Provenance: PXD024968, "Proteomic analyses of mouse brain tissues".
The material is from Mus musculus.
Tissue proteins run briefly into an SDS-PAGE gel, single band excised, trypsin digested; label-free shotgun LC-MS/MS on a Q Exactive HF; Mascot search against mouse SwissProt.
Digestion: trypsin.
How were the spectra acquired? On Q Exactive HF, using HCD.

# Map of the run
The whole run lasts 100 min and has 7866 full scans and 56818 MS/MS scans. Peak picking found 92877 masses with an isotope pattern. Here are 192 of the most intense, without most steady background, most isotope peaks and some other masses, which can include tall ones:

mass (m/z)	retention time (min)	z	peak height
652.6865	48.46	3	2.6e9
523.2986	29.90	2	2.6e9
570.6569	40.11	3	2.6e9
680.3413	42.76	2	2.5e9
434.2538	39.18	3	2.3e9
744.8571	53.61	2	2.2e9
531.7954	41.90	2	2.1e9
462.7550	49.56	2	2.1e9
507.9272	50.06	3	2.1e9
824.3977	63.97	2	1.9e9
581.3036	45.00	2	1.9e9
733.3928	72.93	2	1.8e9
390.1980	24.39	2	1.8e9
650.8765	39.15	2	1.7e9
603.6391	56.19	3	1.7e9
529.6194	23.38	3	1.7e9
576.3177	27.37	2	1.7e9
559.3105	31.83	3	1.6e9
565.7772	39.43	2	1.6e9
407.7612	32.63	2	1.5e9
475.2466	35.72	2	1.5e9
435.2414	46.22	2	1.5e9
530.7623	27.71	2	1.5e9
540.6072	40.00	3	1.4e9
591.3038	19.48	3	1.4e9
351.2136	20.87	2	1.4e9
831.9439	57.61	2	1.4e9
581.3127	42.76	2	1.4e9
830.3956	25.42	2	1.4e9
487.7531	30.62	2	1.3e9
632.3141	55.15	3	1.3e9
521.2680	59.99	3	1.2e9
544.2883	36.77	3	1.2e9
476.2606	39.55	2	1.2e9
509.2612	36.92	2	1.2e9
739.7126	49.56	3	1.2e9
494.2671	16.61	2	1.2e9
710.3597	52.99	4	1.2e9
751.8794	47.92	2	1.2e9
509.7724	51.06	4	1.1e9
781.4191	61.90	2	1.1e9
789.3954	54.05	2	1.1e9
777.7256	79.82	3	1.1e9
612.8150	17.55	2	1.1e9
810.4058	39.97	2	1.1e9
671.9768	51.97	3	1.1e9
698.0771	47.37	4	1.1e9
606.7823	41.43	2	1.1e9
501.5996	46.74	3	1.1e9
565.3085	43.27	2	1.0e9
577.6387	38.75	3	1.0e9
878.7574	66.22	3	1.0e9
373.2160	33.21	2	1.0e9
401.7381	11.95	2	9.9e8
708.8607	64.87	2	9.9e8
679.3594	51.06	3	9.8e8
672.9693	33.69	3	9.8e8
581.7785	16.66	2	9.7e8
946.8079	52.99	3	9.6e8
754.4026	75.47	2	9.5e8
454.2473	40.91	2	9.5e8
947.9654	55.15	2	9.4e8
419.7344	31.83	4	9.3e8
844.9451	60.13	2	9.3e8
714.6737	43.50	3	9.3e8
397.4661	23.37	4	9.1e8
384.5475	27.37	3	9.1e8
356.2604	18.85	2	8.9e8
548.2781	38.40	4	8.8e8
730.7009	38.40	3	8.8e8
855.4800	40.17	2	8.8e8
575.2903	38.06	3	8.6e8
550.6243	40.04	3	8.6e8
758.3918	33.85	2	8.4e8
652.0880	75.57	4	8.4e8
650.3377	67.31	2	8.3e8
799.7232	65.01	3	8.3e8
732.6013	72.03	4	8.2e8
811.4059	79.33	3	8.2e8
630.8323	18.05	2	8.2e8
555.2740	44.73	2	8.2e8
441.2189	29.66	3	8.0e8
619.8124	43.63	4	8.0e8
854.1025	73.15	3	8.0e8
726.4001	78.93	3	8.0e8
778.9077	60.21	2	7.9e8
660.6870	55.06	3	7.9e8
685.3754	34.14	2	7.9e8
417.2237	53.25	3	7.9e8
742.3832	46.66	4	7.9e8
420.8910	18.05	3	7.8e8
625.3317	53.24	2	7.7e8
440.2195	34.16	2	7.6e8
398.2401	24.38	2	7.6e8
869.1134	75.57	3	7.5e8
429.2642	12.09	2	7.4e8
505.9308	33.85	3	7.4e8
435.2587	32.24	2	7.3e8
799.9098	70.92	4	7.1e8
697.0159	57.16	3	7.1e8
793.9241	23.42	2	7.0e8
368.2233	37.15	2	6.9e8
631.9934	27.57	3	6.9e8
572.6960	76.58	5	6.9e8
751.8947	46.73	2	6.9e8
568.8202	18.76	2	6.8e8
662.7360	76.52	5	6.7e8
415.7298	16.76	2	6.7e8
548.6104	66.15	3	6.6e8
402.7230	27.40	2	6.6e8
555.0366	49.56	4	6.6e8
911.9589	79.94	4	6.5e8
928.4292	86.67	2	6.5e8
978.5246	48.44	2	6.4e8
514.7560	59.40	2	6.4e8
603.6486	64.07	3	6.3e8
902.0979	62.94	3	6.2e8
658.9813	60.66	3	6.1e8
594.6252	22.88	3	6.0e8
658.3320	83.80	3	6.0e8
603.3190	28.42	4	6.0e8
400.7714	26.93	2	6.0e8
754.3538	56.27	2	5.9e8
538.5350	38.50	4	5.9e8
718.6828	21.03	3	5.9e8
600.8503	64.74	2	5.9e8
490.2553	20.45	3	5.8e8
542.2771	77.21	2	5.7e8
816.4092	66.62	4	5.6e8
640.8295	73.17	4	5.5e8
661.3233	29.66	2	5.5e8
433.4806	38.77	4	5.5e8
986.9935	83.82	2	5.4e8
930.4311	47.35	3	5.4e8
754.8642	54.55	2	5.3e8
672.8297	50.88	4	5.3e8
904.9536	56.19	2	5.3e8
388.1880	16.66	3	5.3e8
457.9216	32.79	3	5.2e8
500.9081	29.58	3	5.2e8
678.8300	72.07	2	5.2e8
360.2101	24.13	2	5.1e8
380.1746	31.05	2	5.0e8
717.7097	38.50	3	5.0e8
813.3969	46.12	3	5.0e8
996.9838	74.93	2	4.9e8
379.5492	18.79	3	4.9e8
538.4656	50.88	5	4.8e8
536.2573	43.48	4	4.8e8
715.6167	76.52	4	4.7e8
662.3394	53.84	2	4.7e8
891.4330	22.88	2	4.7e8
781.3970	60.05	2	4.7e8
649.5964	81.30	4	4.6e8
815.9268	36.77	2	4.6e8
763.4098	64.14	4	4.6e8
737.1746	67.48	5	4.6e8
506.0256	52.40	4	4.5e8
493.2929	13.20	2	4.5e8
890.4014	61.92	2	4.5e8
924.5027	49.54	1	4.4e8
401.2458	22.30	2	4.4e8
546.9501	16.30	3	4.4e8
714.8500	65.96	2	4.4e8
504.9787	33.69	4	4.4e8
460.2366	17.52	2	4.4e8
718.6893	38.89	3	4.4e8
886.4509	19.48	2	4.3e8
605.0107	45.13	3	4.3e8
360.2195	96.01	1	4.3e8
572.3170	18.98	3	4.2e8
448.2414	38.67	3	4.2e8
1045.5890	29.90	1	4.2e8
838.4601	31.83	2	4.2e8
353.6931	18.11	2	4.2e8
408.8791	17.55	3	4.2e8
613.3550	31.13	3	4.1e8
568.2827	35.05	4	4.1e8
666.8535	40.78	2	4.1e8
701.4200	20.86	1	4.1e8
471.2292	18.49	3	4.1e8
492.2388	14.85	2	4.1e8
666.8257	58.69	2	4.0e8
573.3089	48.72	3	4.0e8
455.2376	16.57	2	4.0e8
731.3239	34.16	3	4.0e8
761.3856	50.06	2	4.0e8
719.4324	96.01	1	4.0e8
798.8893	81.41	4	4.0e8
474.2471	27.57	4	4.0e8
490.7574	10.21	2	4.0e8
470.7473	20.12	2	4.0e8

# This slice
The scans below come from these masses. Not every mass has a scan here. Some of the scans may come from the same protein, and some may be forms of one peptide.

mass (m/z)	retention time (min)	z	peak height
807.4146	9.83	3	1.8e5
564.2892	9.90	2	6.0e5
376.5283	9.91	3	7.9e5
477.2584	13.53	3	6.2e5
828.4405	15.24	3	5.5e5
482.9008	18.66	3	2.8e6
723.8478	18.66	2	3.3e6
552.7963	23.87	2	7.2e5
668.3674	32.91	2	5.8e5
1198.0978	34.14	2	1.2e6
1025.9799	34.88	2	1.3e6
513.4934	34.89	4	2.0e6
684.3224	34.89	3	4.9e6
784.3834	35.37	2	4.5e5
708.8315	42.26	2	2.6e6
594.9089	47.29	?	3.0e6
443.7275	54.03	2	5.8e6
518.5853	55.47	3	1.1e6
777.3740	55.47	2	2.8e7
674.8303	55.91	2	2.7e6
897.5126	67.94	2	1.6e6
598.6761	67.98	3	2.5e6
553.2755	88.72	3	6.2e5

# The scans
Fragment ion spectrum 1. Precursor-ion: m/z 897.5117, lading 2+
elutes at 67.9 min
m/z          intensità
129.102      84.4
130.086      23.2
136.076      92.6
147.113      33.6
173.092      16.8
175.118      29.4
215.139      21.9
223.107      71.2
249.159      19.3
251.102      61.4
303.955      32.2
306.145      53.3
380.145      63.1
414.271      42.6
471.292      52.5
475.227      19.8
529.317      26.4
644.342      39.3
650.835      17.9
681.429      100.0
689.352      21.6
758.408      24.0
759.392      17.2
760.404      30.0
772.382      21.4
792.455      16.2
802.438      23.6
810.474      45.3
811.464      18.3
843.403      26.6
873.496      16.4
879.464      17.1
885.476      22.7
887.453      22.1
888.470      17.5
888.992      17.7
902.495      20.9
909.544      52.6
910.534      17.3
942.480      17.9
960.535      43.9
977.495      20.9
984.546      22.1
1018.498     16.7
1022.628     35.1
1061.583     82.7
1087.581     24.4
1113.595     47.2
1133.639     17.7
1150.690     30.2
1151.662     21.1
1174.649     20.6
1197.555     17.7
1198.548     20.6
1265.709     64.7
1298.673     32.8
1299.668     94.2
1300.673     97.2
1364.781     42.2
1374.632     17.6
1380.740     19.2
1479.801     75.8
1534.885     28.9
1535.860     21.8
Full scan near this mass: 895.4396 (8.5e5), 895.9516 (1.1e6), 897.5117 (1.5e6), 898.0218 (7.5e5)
Rank 1: KMGLVDQLVEPLGPGIK
How sure: almost certain, 99%
Protein: Trifunctional enzyme subunit alpha, mitochondrial (Hadha, Q8BMS1)
Ions assigned: y1 +K at 147.11, y4 +PGI at 414.27, y5 +G at 471.29, y7 +PL at 681.43, y8 +E at 810.47, y9 +V at 909.54, y10 +L at 1022.63, y11 +Q at 1150.69, y12 +D at 1265.71, y13 +V at 1364.78, y15 +GL at 1534.89, b5 at 529.32, b6 +D at 644.34, b8 +QL at 885.48, b9 +V at 984.55, b10 +E at 1113.60, y1-H2O at 129.10, y1-NH3 at 130.09, y8-H2O at 792.46, precursor-NH3++ at 888.99

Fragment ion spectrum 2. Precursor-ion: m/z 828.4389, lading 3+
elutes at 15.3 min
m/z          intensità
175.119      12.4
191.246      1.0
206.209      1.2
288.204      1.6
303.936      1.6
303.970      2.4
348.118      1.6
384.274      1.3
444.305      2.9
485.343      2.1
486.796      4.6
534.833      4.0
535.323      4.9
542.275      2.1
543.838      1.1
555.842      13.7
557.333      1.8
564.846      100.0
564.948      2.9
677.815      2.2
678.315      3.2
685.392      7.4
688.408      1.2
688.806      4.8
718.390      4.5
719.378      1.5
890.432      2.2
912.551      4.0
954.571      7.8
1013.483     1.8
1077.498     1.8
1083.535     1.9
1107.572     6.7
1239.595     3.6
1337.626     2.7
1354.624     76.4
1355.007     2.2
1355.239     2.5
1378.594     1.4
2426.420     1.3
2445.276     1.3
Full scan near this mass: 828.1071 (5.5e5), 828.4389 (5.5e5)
Rank 1: no confident match

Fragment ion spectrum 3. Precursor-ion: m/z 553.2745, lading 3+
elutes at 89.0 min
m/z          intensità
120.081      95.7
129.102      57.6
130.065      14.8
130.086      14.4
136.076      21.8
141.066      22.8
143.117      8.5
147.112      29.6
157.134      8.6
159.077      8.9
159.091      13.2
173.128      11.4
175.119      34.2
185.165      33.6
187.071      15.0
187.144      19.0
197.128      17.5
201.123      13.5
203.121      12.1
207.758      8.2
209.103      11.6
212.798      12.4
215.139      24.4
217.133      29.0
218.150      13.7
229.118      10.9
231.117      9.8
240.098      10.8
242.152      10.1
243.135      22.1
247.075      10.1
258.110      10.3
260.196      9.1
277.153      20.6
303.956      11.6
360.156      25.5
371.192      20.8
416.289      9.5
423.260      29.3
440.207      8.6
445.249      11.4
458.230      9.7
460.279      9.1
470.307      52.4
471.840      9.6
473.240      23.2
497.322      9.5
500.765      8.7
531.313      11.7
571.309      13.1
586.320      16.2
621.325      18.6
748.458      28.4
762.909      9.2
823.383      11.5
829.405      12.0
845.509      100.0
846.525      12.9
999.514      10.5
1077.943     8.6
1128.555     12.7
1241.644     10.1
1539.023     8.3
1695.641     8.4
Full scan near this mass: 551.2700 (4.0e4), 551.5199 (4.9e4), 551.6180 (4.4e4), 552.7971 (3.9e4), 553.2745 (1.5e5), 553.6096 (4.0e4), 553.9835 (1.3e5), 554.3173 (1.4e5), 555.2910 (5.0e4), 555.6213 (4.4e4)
Rank 1: ADMVIEAVFEDLGVK with a sodium ion in place of a proton (+21.982 Da); the site is not settled
How sure: highly likely, 90%
Protein: Trifunctional enzyme subunit alpha, mitochondrial (Hadha, Q8BMS1)
Ions assigned: y1 +K at 147.11, y4 +LGV at 416.29, y5++ +D(na) at 277.15, y9 at 999.51, y10 +E at 1128.56, y11 +I at 1241.64, y11++ at 621.33, b2 +AD at 187.07, b8 at 829.41, y1-H2O at 129.10, y1-NH3 at 130.09, a2 at 159.08, internal MVIE at 473.24, F immonium at 120.08

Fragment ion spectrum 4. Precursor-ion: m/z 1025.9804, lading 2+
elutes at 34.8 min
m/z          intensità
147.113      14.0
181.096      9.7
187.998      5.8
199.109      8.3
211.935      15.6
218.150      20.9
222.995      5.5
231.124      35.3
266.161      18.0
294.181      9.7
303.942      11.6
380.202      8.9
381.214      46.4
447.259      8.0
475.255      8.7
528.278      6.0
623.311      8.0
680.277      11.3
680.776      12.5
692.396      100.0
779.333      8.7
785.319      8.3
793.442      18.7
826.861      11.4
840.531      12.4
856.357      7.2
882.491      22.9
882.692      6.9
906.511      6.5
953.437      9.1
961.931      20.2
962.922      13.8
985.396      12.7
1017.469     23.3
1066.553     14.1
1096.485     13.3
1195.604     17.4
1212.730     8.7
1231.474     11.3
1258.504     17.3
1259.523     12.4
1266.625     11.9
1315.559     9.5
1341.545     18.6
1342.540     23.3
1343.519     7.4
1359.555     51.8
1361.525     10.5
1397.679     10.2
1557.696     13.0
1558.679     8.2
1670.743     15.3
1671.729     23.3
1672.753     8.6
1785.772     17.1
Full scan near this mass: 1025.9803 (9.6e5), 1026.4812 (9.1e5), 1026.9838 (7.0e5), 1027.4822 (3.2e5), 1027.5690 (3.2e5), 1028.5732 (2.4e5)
Rank 1: KHNNC(cam)MAEC(cam)LTPTIYAK
How sure: almost certain, 99%
Protein: Creatine kinase S-type, mitochondrial (Ckmt2, Q6P8J7)
Ions assigned: y1 +K at 147.11, y2 +A at 218.15, y3 +Y at 381.21, y6 +PTI at 692.40, y7 +T at 793.44, y9 +C(cam)L at 1066.55, y10 +E at 1195.60, y11 +A at 1266.63, y12 +M at 1397.68, y13 +C(cam) at 1557.70, y14 +N at 1671.73, y15 +N at 1785.77, y16++ +H at 961.93, b2 +KH at 266.16, b3 +N at 380.20, b6 +NC(cam)M at 785.32, b7 +A at 856.36, b8 +E at 985.40, b10 +C(cam)L at 1258.50, b11 +T at 1359.56, b11++ at 680.28, b13++ +PT at 779.33, b14 +I at 1670.74, y16-NH3++ at 953.44, b11-H2O at 1341.55, b11-NH3 at 1342.54, b14-H2O++ at 826.86, precursor-NH3++ at 1017.47, internal PTIY at 475.26, b11++ isotope at 680.78

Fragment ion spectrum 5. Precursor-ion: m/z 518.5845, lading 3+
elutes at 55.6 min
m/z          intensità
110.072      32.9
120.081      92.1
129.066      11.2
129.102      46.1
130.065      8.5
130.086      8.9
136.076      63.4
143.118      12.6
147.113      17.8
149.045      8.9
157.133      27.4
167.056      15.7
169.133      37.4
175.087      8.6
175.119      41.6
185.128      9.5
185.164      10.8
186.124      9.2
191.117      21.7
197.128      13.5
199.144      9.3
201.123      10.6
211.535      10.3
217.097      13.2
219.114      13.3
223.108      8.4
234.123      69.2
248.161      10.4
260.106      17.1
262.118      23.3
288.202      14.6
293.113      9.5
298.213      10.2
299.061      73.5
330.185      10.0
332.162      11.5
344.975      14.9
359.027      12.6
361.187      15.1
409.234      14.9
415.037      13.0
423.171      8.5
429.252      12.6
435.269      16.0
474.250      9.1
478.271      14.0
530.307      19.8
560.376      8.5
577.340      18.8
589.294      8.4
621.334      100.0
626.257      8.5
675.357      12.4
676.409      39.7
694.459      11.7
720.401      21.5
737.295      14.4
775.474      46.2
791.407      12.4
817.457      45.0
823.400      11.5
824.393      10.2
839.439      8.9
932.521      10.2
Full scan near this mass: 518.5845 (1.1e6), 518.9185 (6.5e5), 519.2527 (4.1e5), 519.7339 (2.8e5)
Rank 1: VC(cam)YEGQPVGEFIR
How sure: almost certain, 99%
Protein: Glycerol-3-phosphate dehydrogenase [NAD(+)], cytoplasmic (Gpd1, P13707)
Ions assigned: y1 +R at 175.12, y2 +I at 288.20, y3 +F at 435.27, y5 +GE at 621.33, y6 +V at 720.40, y7 +P at 817.46, y7++ at 409.23, b2 +VC(cam) at 260.11, b3 +Y at 423.17, b6 +EGQ at 737.30, F immonium at 120.08, Y immonium at 136.08

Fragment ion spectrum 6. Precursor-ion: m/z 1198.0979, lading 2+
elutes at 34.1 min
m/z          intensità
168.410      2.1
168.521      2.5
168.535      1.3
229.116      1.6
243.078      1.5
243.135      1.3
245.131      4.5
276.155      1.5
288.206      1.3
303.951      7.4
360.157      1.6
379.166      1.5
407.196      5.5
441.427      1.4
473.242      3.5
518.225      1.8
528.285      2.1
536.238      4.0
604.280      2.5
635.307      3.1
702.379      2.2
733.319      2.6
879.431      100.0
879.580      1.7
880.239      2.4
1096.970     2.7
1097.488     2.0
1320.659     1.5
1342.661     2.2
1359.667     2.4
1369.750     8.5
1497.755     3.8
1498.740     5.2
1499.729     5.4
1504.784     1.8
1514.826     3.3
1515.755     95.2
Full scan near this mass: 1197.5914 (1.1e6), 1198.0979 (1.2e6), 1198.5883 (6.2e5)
Rank 1: no confident match

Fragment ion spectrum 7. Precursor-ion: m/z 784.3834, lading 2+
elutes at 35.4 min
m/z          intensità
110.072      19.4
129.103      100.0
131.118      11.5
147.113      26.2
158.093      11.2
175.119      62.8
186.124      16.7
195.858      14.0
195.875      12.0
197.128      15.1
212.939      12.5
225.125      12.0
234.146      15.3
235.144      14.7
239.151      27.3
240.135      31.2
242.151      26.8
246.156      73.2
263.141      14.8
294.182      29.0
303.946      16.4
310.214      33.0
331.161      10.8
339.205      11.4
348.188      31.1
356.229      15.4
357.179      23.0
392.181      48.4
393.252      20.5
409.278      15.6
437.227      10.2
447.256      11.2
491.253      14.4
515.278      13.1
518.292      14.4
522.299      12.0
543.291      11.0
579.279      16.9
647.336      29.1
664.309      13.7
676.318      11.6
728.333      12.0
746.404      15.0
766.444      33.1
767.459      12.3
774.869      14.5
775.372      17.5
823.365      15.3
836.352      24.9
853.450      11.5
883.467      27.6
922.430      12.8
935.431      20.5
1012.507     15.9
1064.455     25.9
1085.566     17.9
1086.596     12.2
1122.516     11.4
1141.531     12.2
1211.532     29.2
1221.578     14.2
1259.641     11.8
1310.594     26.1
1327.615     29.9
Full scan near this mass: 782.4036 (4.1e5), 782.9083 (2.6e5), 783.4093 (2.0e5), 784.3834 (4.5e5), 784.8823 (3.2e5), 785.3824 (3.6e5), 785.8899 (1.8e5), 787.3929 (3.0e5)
Rank 1: QKVFEVC(cam)VC(cam)ANGR with an M+1 precursor
How sure: almost certain, 99%
Protein: Delta-sarcoglycan (Sgcd, P82347)
Ions assigned: y1 +R at 175.12, y6 at 676.32, y7 +C(cam) at 836.35, y9 +EV at 1064.46, y10 +F at 1211.53, y11 +V at 1310.59, b3 +QKV at 356.23, b10 at 1221.58, y1-NH3 at 158.09, b2-H2O at 239.15, b2-NH3 at 240.14, b3-NH3 at 339.21, precursor-H2O++ at 774.87, precursor-NH3++ at 775.37

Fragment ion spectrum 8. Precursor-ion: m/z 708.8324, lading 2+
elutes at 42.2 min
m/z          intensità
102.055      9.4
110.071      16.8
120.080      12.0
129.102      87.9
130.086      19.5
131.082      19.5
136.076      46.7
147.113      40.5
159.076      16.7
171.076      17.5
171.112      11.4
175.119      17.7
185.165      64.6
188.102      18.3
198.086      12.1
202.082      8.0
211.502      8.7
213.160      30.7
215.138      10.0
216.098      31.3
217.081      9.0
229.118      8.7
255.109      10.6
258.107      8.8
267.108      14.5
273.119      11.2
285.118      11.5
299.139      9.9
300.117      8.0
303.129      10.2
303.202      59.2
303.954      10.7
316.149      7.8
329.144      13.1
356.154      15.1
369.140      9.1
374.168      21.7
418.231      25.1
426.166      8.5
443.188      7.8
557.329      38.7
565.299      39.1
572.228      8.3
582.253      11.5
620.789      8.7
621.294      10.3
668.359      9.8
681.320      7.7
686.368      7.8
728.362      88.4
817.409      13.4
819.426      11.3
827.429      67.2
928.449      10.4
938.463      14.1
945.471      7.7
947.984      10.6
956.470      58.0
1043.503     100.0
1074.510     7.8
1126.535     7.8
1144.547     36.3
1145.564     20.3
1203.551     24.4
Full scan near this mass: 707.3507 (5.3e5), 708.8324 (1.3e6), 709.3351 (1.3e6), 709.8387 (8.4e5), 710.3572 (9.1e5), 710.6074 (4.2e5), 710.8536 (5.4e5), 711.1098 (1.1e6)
Rank 1: ASNTSEVYFDGVK
How sure: almost certain, 99%
Protein: Very long-chain specific acyl-CoA dehydrogenase, mitochondrial (Acadvl, P50544)
Ions assigned: y1 +K at 147.11, y3 +GV at 303.20, y4 +D at 418.23, y5 +F at 565.30, y6 +Y at 728.36, y7 +V at 827.43, y8 +E at 956.47, y9 +S at 1043.50, y10 +T at 1144.55, b2 +AS at 159.08, b3 +N at 273.12, b4 +T at 374.17, y1-H2O at 129.10, y1-NH3 at 130.09, y8-H2O at 938.46, y10-H2O at 1126.54, y11-H2O++ at 620.79, y11-NH3++ at 621.29, b3-H2O at 255.11, b4-H2O at 356.15, b5-H2O at 443.19, b6-H2O at 572.23, a2 at 131.08, internal NT-CO at 188.10, internal NT-H2O at 198.09, internal SN at 202.08, internal NT at 216.10, internal SE at 217.08, internal EV at 229.12, internal SNT-H2O at 285.12, internal SNT at 303.13, internal SEV at 316.15, internal YFD at 426.17, E immonium at 102.06, F immonium at 120.08, Y immonium at 136.08

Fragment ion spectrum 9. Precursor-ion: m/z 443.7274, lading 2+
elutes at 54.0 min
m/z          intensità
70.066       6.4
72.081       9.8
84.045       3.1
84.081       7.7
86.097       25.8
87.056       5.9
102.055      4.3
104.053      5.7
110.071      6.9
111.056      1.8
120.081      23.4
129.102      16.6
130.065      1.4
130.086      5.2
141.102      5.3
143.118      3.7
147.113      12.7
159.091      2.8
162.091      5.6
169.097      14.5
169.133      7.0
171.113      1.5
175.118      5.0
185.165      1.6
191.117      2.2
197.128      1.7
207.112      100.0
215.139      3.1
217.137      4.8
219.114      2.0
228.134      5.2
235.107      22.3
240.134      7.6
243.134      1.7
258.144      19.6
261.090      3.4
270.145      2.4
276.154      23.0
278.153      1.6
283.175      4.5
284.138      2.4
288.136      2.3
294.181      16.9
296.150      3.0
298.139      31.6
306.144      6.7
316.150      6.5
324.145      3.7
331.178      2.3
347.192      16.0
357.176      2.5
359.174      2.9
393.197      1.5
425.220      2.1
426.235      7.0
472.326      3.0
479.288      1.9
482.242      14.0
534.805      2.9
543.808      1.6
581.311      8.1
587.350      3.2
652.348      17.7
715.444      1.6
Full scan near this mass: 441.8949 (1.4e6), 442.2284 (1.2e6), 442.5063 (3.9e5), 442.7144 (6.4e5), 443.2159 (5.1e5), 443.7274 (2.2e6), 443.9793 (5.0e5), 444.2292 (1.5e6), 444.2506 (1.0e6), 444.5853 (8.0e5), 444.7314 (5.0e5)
Rank 1: SFAVGMFK
How sure: almost certain, 99%
Protein: Very long-chain specific acyl-CoA dehydrogenase, mitochondrial (Acadvl, P50544)
Ions assigned: y1 +K at 147.11, y2 +F at 294.18, y3 +M at 425.22, y4 +G at 482.24, y5 +V at 581.31, y6 +A at 652.35, b2 +SF at 235.11, b3 +A at 306.14, y1-H2O at 129.10, y1-NH3 at 130.09, b3-H2O at 288.14, a2 at 207.11, a3 at 278.15, internal AV-CO at 143.12, internal AV at 171.11, internal FA-CO at 191.12, internal FA at 219.11, internal AVG at 228.13, internal AVGM at 359.17, V immonium at 72.08, K-NH3 immonium at 84.08, M immonium at 104.05, F immonium at 120.08

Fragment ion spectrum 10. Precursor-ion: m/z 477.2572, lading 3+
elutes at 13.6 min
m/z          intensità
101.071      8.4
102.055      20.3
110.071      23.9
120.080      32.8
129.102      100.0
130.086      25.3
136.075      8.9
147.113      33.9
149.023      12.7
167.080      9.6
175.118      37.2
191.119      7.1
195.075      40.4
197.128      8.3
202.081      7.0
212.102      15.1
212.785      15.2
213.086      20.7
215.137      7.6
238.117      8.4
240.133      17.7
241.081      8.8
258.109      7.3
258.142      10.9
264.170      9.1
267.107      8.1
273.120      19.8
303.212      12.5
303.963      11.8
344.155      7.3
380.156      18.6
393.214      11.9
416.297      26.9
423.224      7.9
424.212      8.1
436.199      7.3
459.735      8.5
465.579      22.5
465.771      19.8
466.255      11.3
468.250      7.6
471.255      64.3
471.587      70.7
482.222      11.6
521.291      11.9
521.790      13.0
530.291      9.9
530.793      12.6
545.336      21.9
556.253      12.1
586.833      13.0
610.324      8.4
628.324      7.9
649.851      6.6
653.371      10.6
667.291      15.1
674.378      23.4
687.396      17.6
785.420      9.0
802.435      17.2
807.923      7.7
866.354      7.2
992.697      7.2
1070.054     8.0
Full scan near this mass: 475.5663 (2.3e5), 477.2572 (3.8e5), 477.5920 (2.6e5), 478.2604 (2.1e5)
Rank 1: QELEKQEELKR
How sure: almost certain, 99%
Protein: Cullin-associated NEDD8-dissociated protein 2 (Cand2, Q6ZQ73)
Ions assigned: y1 +R at 175.12, y2 +K at 303.21, y3 +L at 416.30, y4 +E at 545.34, y5 +E at 674.38, y6 +Q at 802.44, y7++ +K at 465.77, y8++ +E at 530.29, y9++ +L at 586.83, b2 +QE at 258.11, b5 +LEK at 628.32, y4-H2O++ at 264.17, y6-NH3 at 785.42, y6-NH3++ at 393.21, y8-H2O++ at 521.29, b2-NH3 at 241.08, b4-H2O at 482.22, b5-H2O at 610.32, a1 at 101.07, precursor-H2O+++ at 471.26, precursor-NH3+++ at 471.59, E immonium at 102.06, y8-H2O++ isotope at 521.79, y8++ isotope at 530.79

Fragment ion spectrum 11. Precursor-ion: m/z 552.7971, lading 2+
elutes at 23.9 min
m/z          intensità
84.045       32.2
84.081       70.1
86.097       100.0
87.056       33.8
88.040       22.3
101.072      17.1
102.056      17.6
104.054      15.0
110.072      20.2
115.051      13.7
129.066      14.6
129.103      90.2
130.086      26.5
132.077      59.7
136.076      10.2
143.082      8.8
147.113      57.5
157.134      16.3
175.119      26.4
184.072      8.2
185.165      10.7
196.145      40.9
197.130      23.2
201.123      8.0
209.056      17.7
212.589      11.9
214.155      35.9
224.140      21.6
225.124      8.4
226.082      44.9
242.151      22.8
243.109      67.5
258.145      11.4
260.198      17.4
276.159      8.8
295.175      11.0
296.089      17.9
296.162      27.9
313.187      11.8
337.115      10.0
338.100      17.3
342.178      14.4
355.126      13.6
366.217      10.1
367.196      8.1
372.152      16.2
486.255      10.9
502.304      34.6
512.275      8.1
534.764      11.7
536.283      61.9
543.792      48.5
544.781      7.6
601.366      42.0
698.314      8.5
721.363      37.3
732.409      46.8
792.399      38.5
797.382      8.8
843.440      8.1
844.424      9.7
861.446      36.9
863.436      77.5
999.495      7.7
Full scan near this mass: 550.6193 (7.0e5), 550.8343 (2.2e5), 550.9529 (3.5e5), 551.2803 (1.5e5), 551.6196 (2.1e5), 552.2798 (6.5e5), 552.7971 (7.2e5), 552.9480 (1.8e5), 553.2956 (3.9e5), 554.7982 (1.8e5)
Rank 1: QLAAGQPYTR
How sure: highly likely, 90%
Protein: Cullin-associated NEDD8-dissociated protein 2 (Cand2, Q6ZQ73)
Ions assigned: y1 +R at 175.12, y4 +PYT at 536.28, y6 +GQ at 721.36, y7 +A at 792.40, y8 +A at 863.44, b2 +QL at 242.15, b3 +A at 313.19, b2-H2O at 224.14, b2-NH3 at 225.12, b3-H2O at 295.18, b3-NH3 at 296.16, b4-H2O at 366.22, b4-NH3 at 367.20, a1 at 101.07, a2 at 214.16, precursor-H2O++ at 543.79, Q-NH3 immonium at 84.05, L/I immonium at 86.10, Y immonium at 136.08
Looks chimeric with: NQEMVNQIK, 2+, precursor 552.28. Ions: y1 at 147.11, b2 at 243.11, y2 at 260.20, b3 at 372.15, y5 at 601.37, y6 at 732.41, y7 at 861.45

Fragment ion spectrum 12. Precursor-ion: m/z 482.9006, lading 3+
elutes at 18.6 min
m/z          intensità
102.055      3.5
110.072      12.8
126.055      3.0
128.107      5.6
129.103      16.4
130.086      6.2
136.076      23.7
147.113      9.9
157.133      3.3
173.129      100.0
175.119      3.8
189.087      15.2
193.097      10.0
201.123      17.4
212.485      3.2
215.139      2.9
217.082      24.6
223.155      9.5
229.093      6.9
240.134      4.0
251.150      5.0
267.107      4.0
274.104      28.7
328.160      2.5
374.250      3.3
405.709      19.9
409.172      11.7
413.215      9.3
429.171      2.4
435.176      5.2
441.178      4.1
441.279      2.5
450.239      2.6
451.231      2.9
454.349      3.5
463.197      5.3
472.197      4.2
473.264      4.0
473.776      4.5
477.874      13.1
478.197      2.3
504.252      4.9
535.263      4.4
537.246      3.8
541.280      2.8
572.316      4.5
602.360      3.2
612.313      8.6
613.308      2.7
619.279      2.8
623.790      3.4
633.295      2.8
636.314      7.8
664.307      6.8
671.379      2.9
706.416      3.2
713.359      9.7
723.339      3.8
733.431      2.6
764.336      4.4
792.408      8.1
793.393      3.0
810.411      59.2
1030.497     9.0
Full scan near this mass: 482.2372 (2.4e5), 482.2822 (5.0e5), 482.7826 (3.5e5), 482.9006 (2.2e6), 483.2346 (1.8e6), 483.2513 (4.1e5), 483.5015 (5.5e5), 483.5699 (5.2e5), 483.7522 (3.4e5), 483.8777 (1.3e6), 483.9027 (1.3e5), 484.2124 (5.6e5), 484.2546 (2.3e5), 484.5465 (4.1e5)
Rank 1: SLSEGYPTAQHEK
How sure: almost certain, 99%
Protein: Very long-chain specific acyl-CoA dehydrogenase, mitochondrial (Acadvl, P50544)
Ions assigned: y1 +K at 147.11, y3 +HE at 413.22, y5 +AQ at 612.31, y6 +T at 713.36, y7 +P at 810.41, y7++ at 405.71, y9 +GY at 1030.50, y11++ +SE at 623.79, b2 +SL at 201.12, y1-H2O at 129.10, y1-NH3 at 130.09, y7-H2O at 792.41, b6-H2O at 619.28, a2 at 173.13, internal SE-CO at 189.09, internal SE at 217.08, internal HE at 267.11, internal SEG at 274.10, internal PTAQH at 535.26, internal PTAQHE at 664.31, E immonium at 102.06, H immonium at 110.07, Y immonium at 136.08

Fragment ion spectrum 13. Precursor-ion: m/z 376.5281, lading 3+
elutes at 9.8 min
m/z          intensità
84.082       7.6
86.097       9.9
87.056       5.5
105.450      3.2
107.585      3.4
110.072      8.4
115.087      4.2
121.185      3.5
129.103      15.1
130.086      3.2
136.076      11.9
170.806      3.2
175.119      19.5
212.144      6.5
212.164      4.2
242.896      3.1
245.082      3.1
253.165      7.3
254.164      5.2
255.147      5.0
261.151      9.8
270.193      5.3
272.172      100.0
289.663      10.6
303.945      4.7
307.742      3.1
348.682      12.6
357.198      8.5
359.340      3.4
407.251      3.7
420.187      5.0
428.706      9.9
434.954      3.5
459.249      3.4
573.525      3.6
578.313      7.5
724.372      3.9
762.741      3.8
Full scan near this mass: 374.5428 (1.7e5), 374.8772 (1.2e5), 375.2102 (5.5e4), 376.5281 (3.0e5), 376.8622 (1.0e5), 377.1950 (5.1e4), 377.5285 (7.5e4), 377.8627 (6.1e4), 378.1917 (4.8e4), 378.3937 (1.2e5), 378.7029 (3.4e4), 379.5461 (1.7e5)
Rank 1: LRHNGYDPR
How sure: almost certain, 99%
Protein: Creatine kinase S-type, mitochondrial (Ckmt2, Q6P8J7)
Ions assigned: y1 +R at 175.12, y2 +P at 272.17, b2 +LR at 270.19, b3 +H at 407.25, b4++ +N at 261.15, b5 +G at 578.31, b5++ at 289.66, b7++ +YD at 428.71, y2-H2O at 254.16, y2-NH3 at 255.15, b2-NH3 at 253.17, L/I immonium at 86.10, N immonium at 87.06, H immonium at 110.07, Y immonium at 136.08

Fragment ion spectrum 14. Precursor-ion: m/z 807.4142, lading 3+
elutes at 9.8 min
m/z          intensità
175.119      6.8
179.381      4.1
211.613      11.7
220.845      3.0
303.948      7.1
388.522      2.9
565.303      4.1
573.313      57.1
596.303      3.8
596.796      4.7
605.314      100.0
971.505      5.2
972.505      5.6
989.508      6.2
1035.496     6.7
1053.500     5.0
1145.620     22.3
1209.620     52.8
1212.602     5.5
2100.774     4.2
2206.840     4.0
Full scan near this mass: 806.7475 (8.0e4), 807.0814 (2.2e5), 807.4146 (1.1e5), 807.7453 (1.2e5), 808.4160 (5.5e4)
Rank 1: LSQQ(deam)VTQFGREMEELRQAIR
How sure: less likely, 5%
Could also be: LSQQVTQFGREMEELRQ(deam)AIR, less likely, 5%; LSQ(deam)QVTQFGREMEELRQAIR, less likely, 5%; LSQQVTQ(deam)FGREMEELRQAIR, less likely, 5%
Protein: Nesprin-1 (Syne1, Q6ZWR6), if the peptide is right
Ions assigned, taking the likeliest candidate: y1 +R at 175.12, y9 at 1145.62, y9++ at 573.31

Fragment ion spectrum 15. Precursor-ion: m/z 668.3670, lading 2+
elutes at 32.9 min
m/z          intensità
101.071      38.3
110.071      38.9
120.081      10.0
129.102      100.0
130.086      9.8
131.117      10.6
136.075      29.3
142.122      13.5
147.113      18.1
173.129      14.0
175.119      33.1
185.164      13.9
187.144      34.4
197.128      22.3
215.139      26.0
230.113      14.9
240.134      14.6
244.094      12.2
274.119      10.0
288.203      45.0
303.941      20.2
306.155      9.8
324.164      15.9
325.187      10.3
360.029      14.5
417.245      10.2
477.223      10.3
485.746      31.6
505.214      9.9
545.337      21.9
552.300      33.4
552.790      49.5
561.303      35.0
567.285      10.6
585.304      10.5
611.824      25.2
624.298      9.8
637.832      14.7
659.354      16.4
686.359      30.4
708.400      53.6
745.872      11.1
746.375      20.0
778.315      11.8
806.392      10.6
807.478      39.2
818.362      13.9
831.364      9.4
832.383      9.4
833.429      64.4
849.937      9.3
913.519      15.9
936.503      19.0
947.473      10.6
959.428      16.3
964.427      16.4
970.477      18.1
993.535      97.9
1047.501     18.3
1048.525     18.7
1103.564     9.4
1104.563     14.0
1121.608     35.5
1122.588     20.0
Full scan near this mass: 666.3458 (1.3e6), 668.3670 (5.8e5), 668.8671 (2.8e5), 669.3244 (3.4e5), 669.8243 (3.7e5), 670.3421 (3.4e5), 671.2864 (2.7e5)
Rank 1: LTQGEVYKELR
How sure: almost certain, 99%
Protein: Fatty acid synthase (Fasn, P19096)
Ions assigned: y1 +R at 175.12, y2 +L at 288.20, y3 +E at 417.25, y4 +K at 545.34, y5 +Y at 708.40, y6 +V at 807.48, y7 +E at 936.50, y8 +G at 993.54, y9 +Q at 1121.61, y9++ at 561.30, y10++ +T at 611.82, b2 +LT at 215.14, b9 at 1048.53, y9-H2O at 1103.56, y9-NH3 at 1104.56, y9-H2O++ at 552.30, y9-NH3++ at 552.79, b2-H2O at 197.13, b3-H2O at 325.19, a2 at 187.14, precursor-H2O++ at 659.35, internal TQ at 230.11, Q immonium at 101.07, Y immonium at 136.08

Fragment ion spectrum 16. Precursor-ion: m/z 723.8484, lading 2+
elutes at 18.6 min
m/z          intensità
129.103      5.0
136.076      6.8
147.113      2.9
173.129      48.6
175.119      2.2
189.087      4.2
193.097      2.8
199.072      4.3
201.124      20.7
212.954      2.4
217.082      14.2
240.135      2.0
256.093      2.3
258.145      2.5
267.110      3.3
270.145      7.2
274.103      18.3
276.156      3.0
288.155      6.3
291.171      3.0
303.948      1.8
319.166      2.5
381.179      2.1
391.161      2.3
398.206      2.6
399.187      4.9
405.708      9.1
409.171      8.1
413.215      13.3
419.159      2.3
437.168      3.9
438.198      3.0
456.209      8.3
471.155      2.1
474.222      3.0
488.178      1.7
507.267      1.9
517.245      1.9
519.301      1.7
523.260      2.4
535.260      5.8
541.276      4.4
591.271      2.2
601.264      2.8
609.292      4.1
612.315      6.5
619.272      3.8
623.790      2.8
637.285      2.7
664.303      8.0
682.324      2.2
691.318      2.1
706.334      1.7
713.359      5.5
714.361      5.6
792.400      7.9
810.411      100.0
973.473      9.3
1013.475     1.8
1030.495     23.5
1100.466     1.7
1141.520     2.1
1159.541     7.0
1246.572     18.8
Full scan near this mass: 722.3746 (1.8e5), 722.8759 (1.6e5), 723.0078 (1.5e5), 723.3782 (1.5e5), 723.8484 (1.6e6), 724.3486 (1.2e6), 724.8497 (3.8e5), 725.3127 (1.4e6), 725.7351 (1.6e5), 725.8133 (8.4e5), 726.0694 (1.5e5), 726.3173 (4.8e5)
Same neutral mass as scan 12, at another charge and at about the same time. The peaks in common include that scan's y1, y3, y5, y6, y7, y7++, y9 and y11++.
Rank 1: SLSEGYPTAQHEK
How sure: almost certain, 99%
Protein: Very long-chain specific acyl-CoA dehydrogenase, mitochondrial (Acadvl, P50544)
Ions assigned: y1 +K at 147.11, y2 +E at 276.16, y3 +H at 413.22, y4 +Q at 541.28, y5 +A at 612.32, y6 +T at 713.36, y7 +P at 810.41, y7++ at 405.71, y8 +Y at 973.47, y9 +G at 1030.50, y10 +E at 1159.54, y11 +S at 1246.57, y11++ at 623.79, b2 +SL at 201.12, b3 +S at 288.16, b5 +EG at 474.22, b6 +Y at 637.29, y1-H2O at 129.10, y2-H2O at 258.15, y4-H2O at 523.26, y7-H2O at 792.40, y9-NH3 at 1013.48, y10-H2O at 1141.52, b3-H2O at 270.15, b4-H2O at 399.19, b5-H2O at 456.21, b6-H2O at 619.27, a2 at 173.13, a6 at 609.29, internal SE-CO at 189.09, internal SE-H2O at 199.07, internal SE at 217.08, internal SEG-H2O at 256.09, internal HE at 267.11, internal SEG at 274.10, internal PTAQ at 398.21, internal SEGY at 437.17, internal PTAQH at 535.26, internal PTAQHE at 664.30, Y immonium at 136.08

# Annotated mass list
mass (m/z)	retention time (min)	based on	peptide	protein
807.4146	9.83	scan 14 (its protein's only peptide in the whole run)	LSQQ(deam)VTQFGREMEELRQAIR (only a guess)	Syne1, if the peptide is right (rests on one peptide)
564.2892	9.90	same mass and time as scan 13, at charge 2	LRHNGYDPR	Ckmt2
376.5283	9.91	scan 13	LRHNGYDPR	Ckmt2
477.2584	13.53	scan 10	QELEKQEELKR	Cand2
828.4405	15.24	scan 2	not assigned	-
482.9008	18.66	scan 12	SLSEGYPTAQHEK	Acadvl
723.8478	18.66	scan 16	SLSEGYPTAQHEK	Acadvl
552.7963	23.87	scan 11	QLAAGQPYTR	Cand2
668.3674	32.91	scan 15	LTQGEVYKELR	Fasn
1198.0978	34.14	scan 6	not assigned	-
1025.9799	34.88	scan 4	KHNNC(cam)MAEC(cam)LTPTIYAK	Ckmt2
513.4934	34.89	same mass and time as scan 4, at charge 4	KHNNC(cam)MAEC(cam)LTPTIYAK	Ckmt2
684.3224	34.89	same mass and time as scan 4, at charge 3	KHNNC(cam)MAEC(cam)LTPTIYAK	Ckmt2
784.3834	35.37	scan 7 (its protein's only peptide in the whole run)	QKVFEVC(cam)VC(cam)ANGR with an M+1 precursor	Sgcd (rests on one peptide)
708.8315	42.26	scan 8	ASNTSEVYFDGVK	Acadvl
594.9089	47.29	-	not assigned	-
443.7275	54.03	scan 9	SFAVGMFK	Acadvl
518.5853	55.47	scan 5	VC(cam)YEGQPVGEFIR	Gpd1
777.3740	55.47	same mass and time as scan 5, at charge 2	VC(cam)YEGQPVGEFIR	Gpd1
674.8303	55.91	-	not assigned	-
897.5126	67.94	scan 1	KMGLVDQLVEPLGPGIK	Hadha
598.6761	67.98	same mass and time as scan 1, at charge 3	KMGLVDQLVEPLGPGIK	Hadha
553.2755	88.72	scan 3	ADMVIEAVFEDLGVK with a sodium ion in place of a proton (+21.982 Da); the site is not settled	Hadha

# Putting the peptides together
- Scans 1 and 3: 2 peptides of Trifunctional enzyme subunit alpha, mitochondrial (Hadha, Q8BMS1). These scans cover residues 214-230 and 441-455 of its 763 residues.
- Scans 4 and 13: 2 peptides of Creatine kinase S-type, mitochondrial (Ckmt2, Q6P8J7). These scans cover residues 59-75 and 129-137 of its 419 residues.
- Scans 8, 9, 12 and 16: 3 peptides of Very long-chain specific acyl-CoA dehydrogenase, mitochondrial (Acadvl, P50544). These scans cover residues 73-80, 305-317 and 589-601 of its 656 residues.
- Scans 10 and 11: 2 peptides of Cullin-associated NEDD8-dissociated protein 2 (Cand2, Q6ZQ73). These scans cover residues 977-986 and 1168-1178 of its 1235 residues.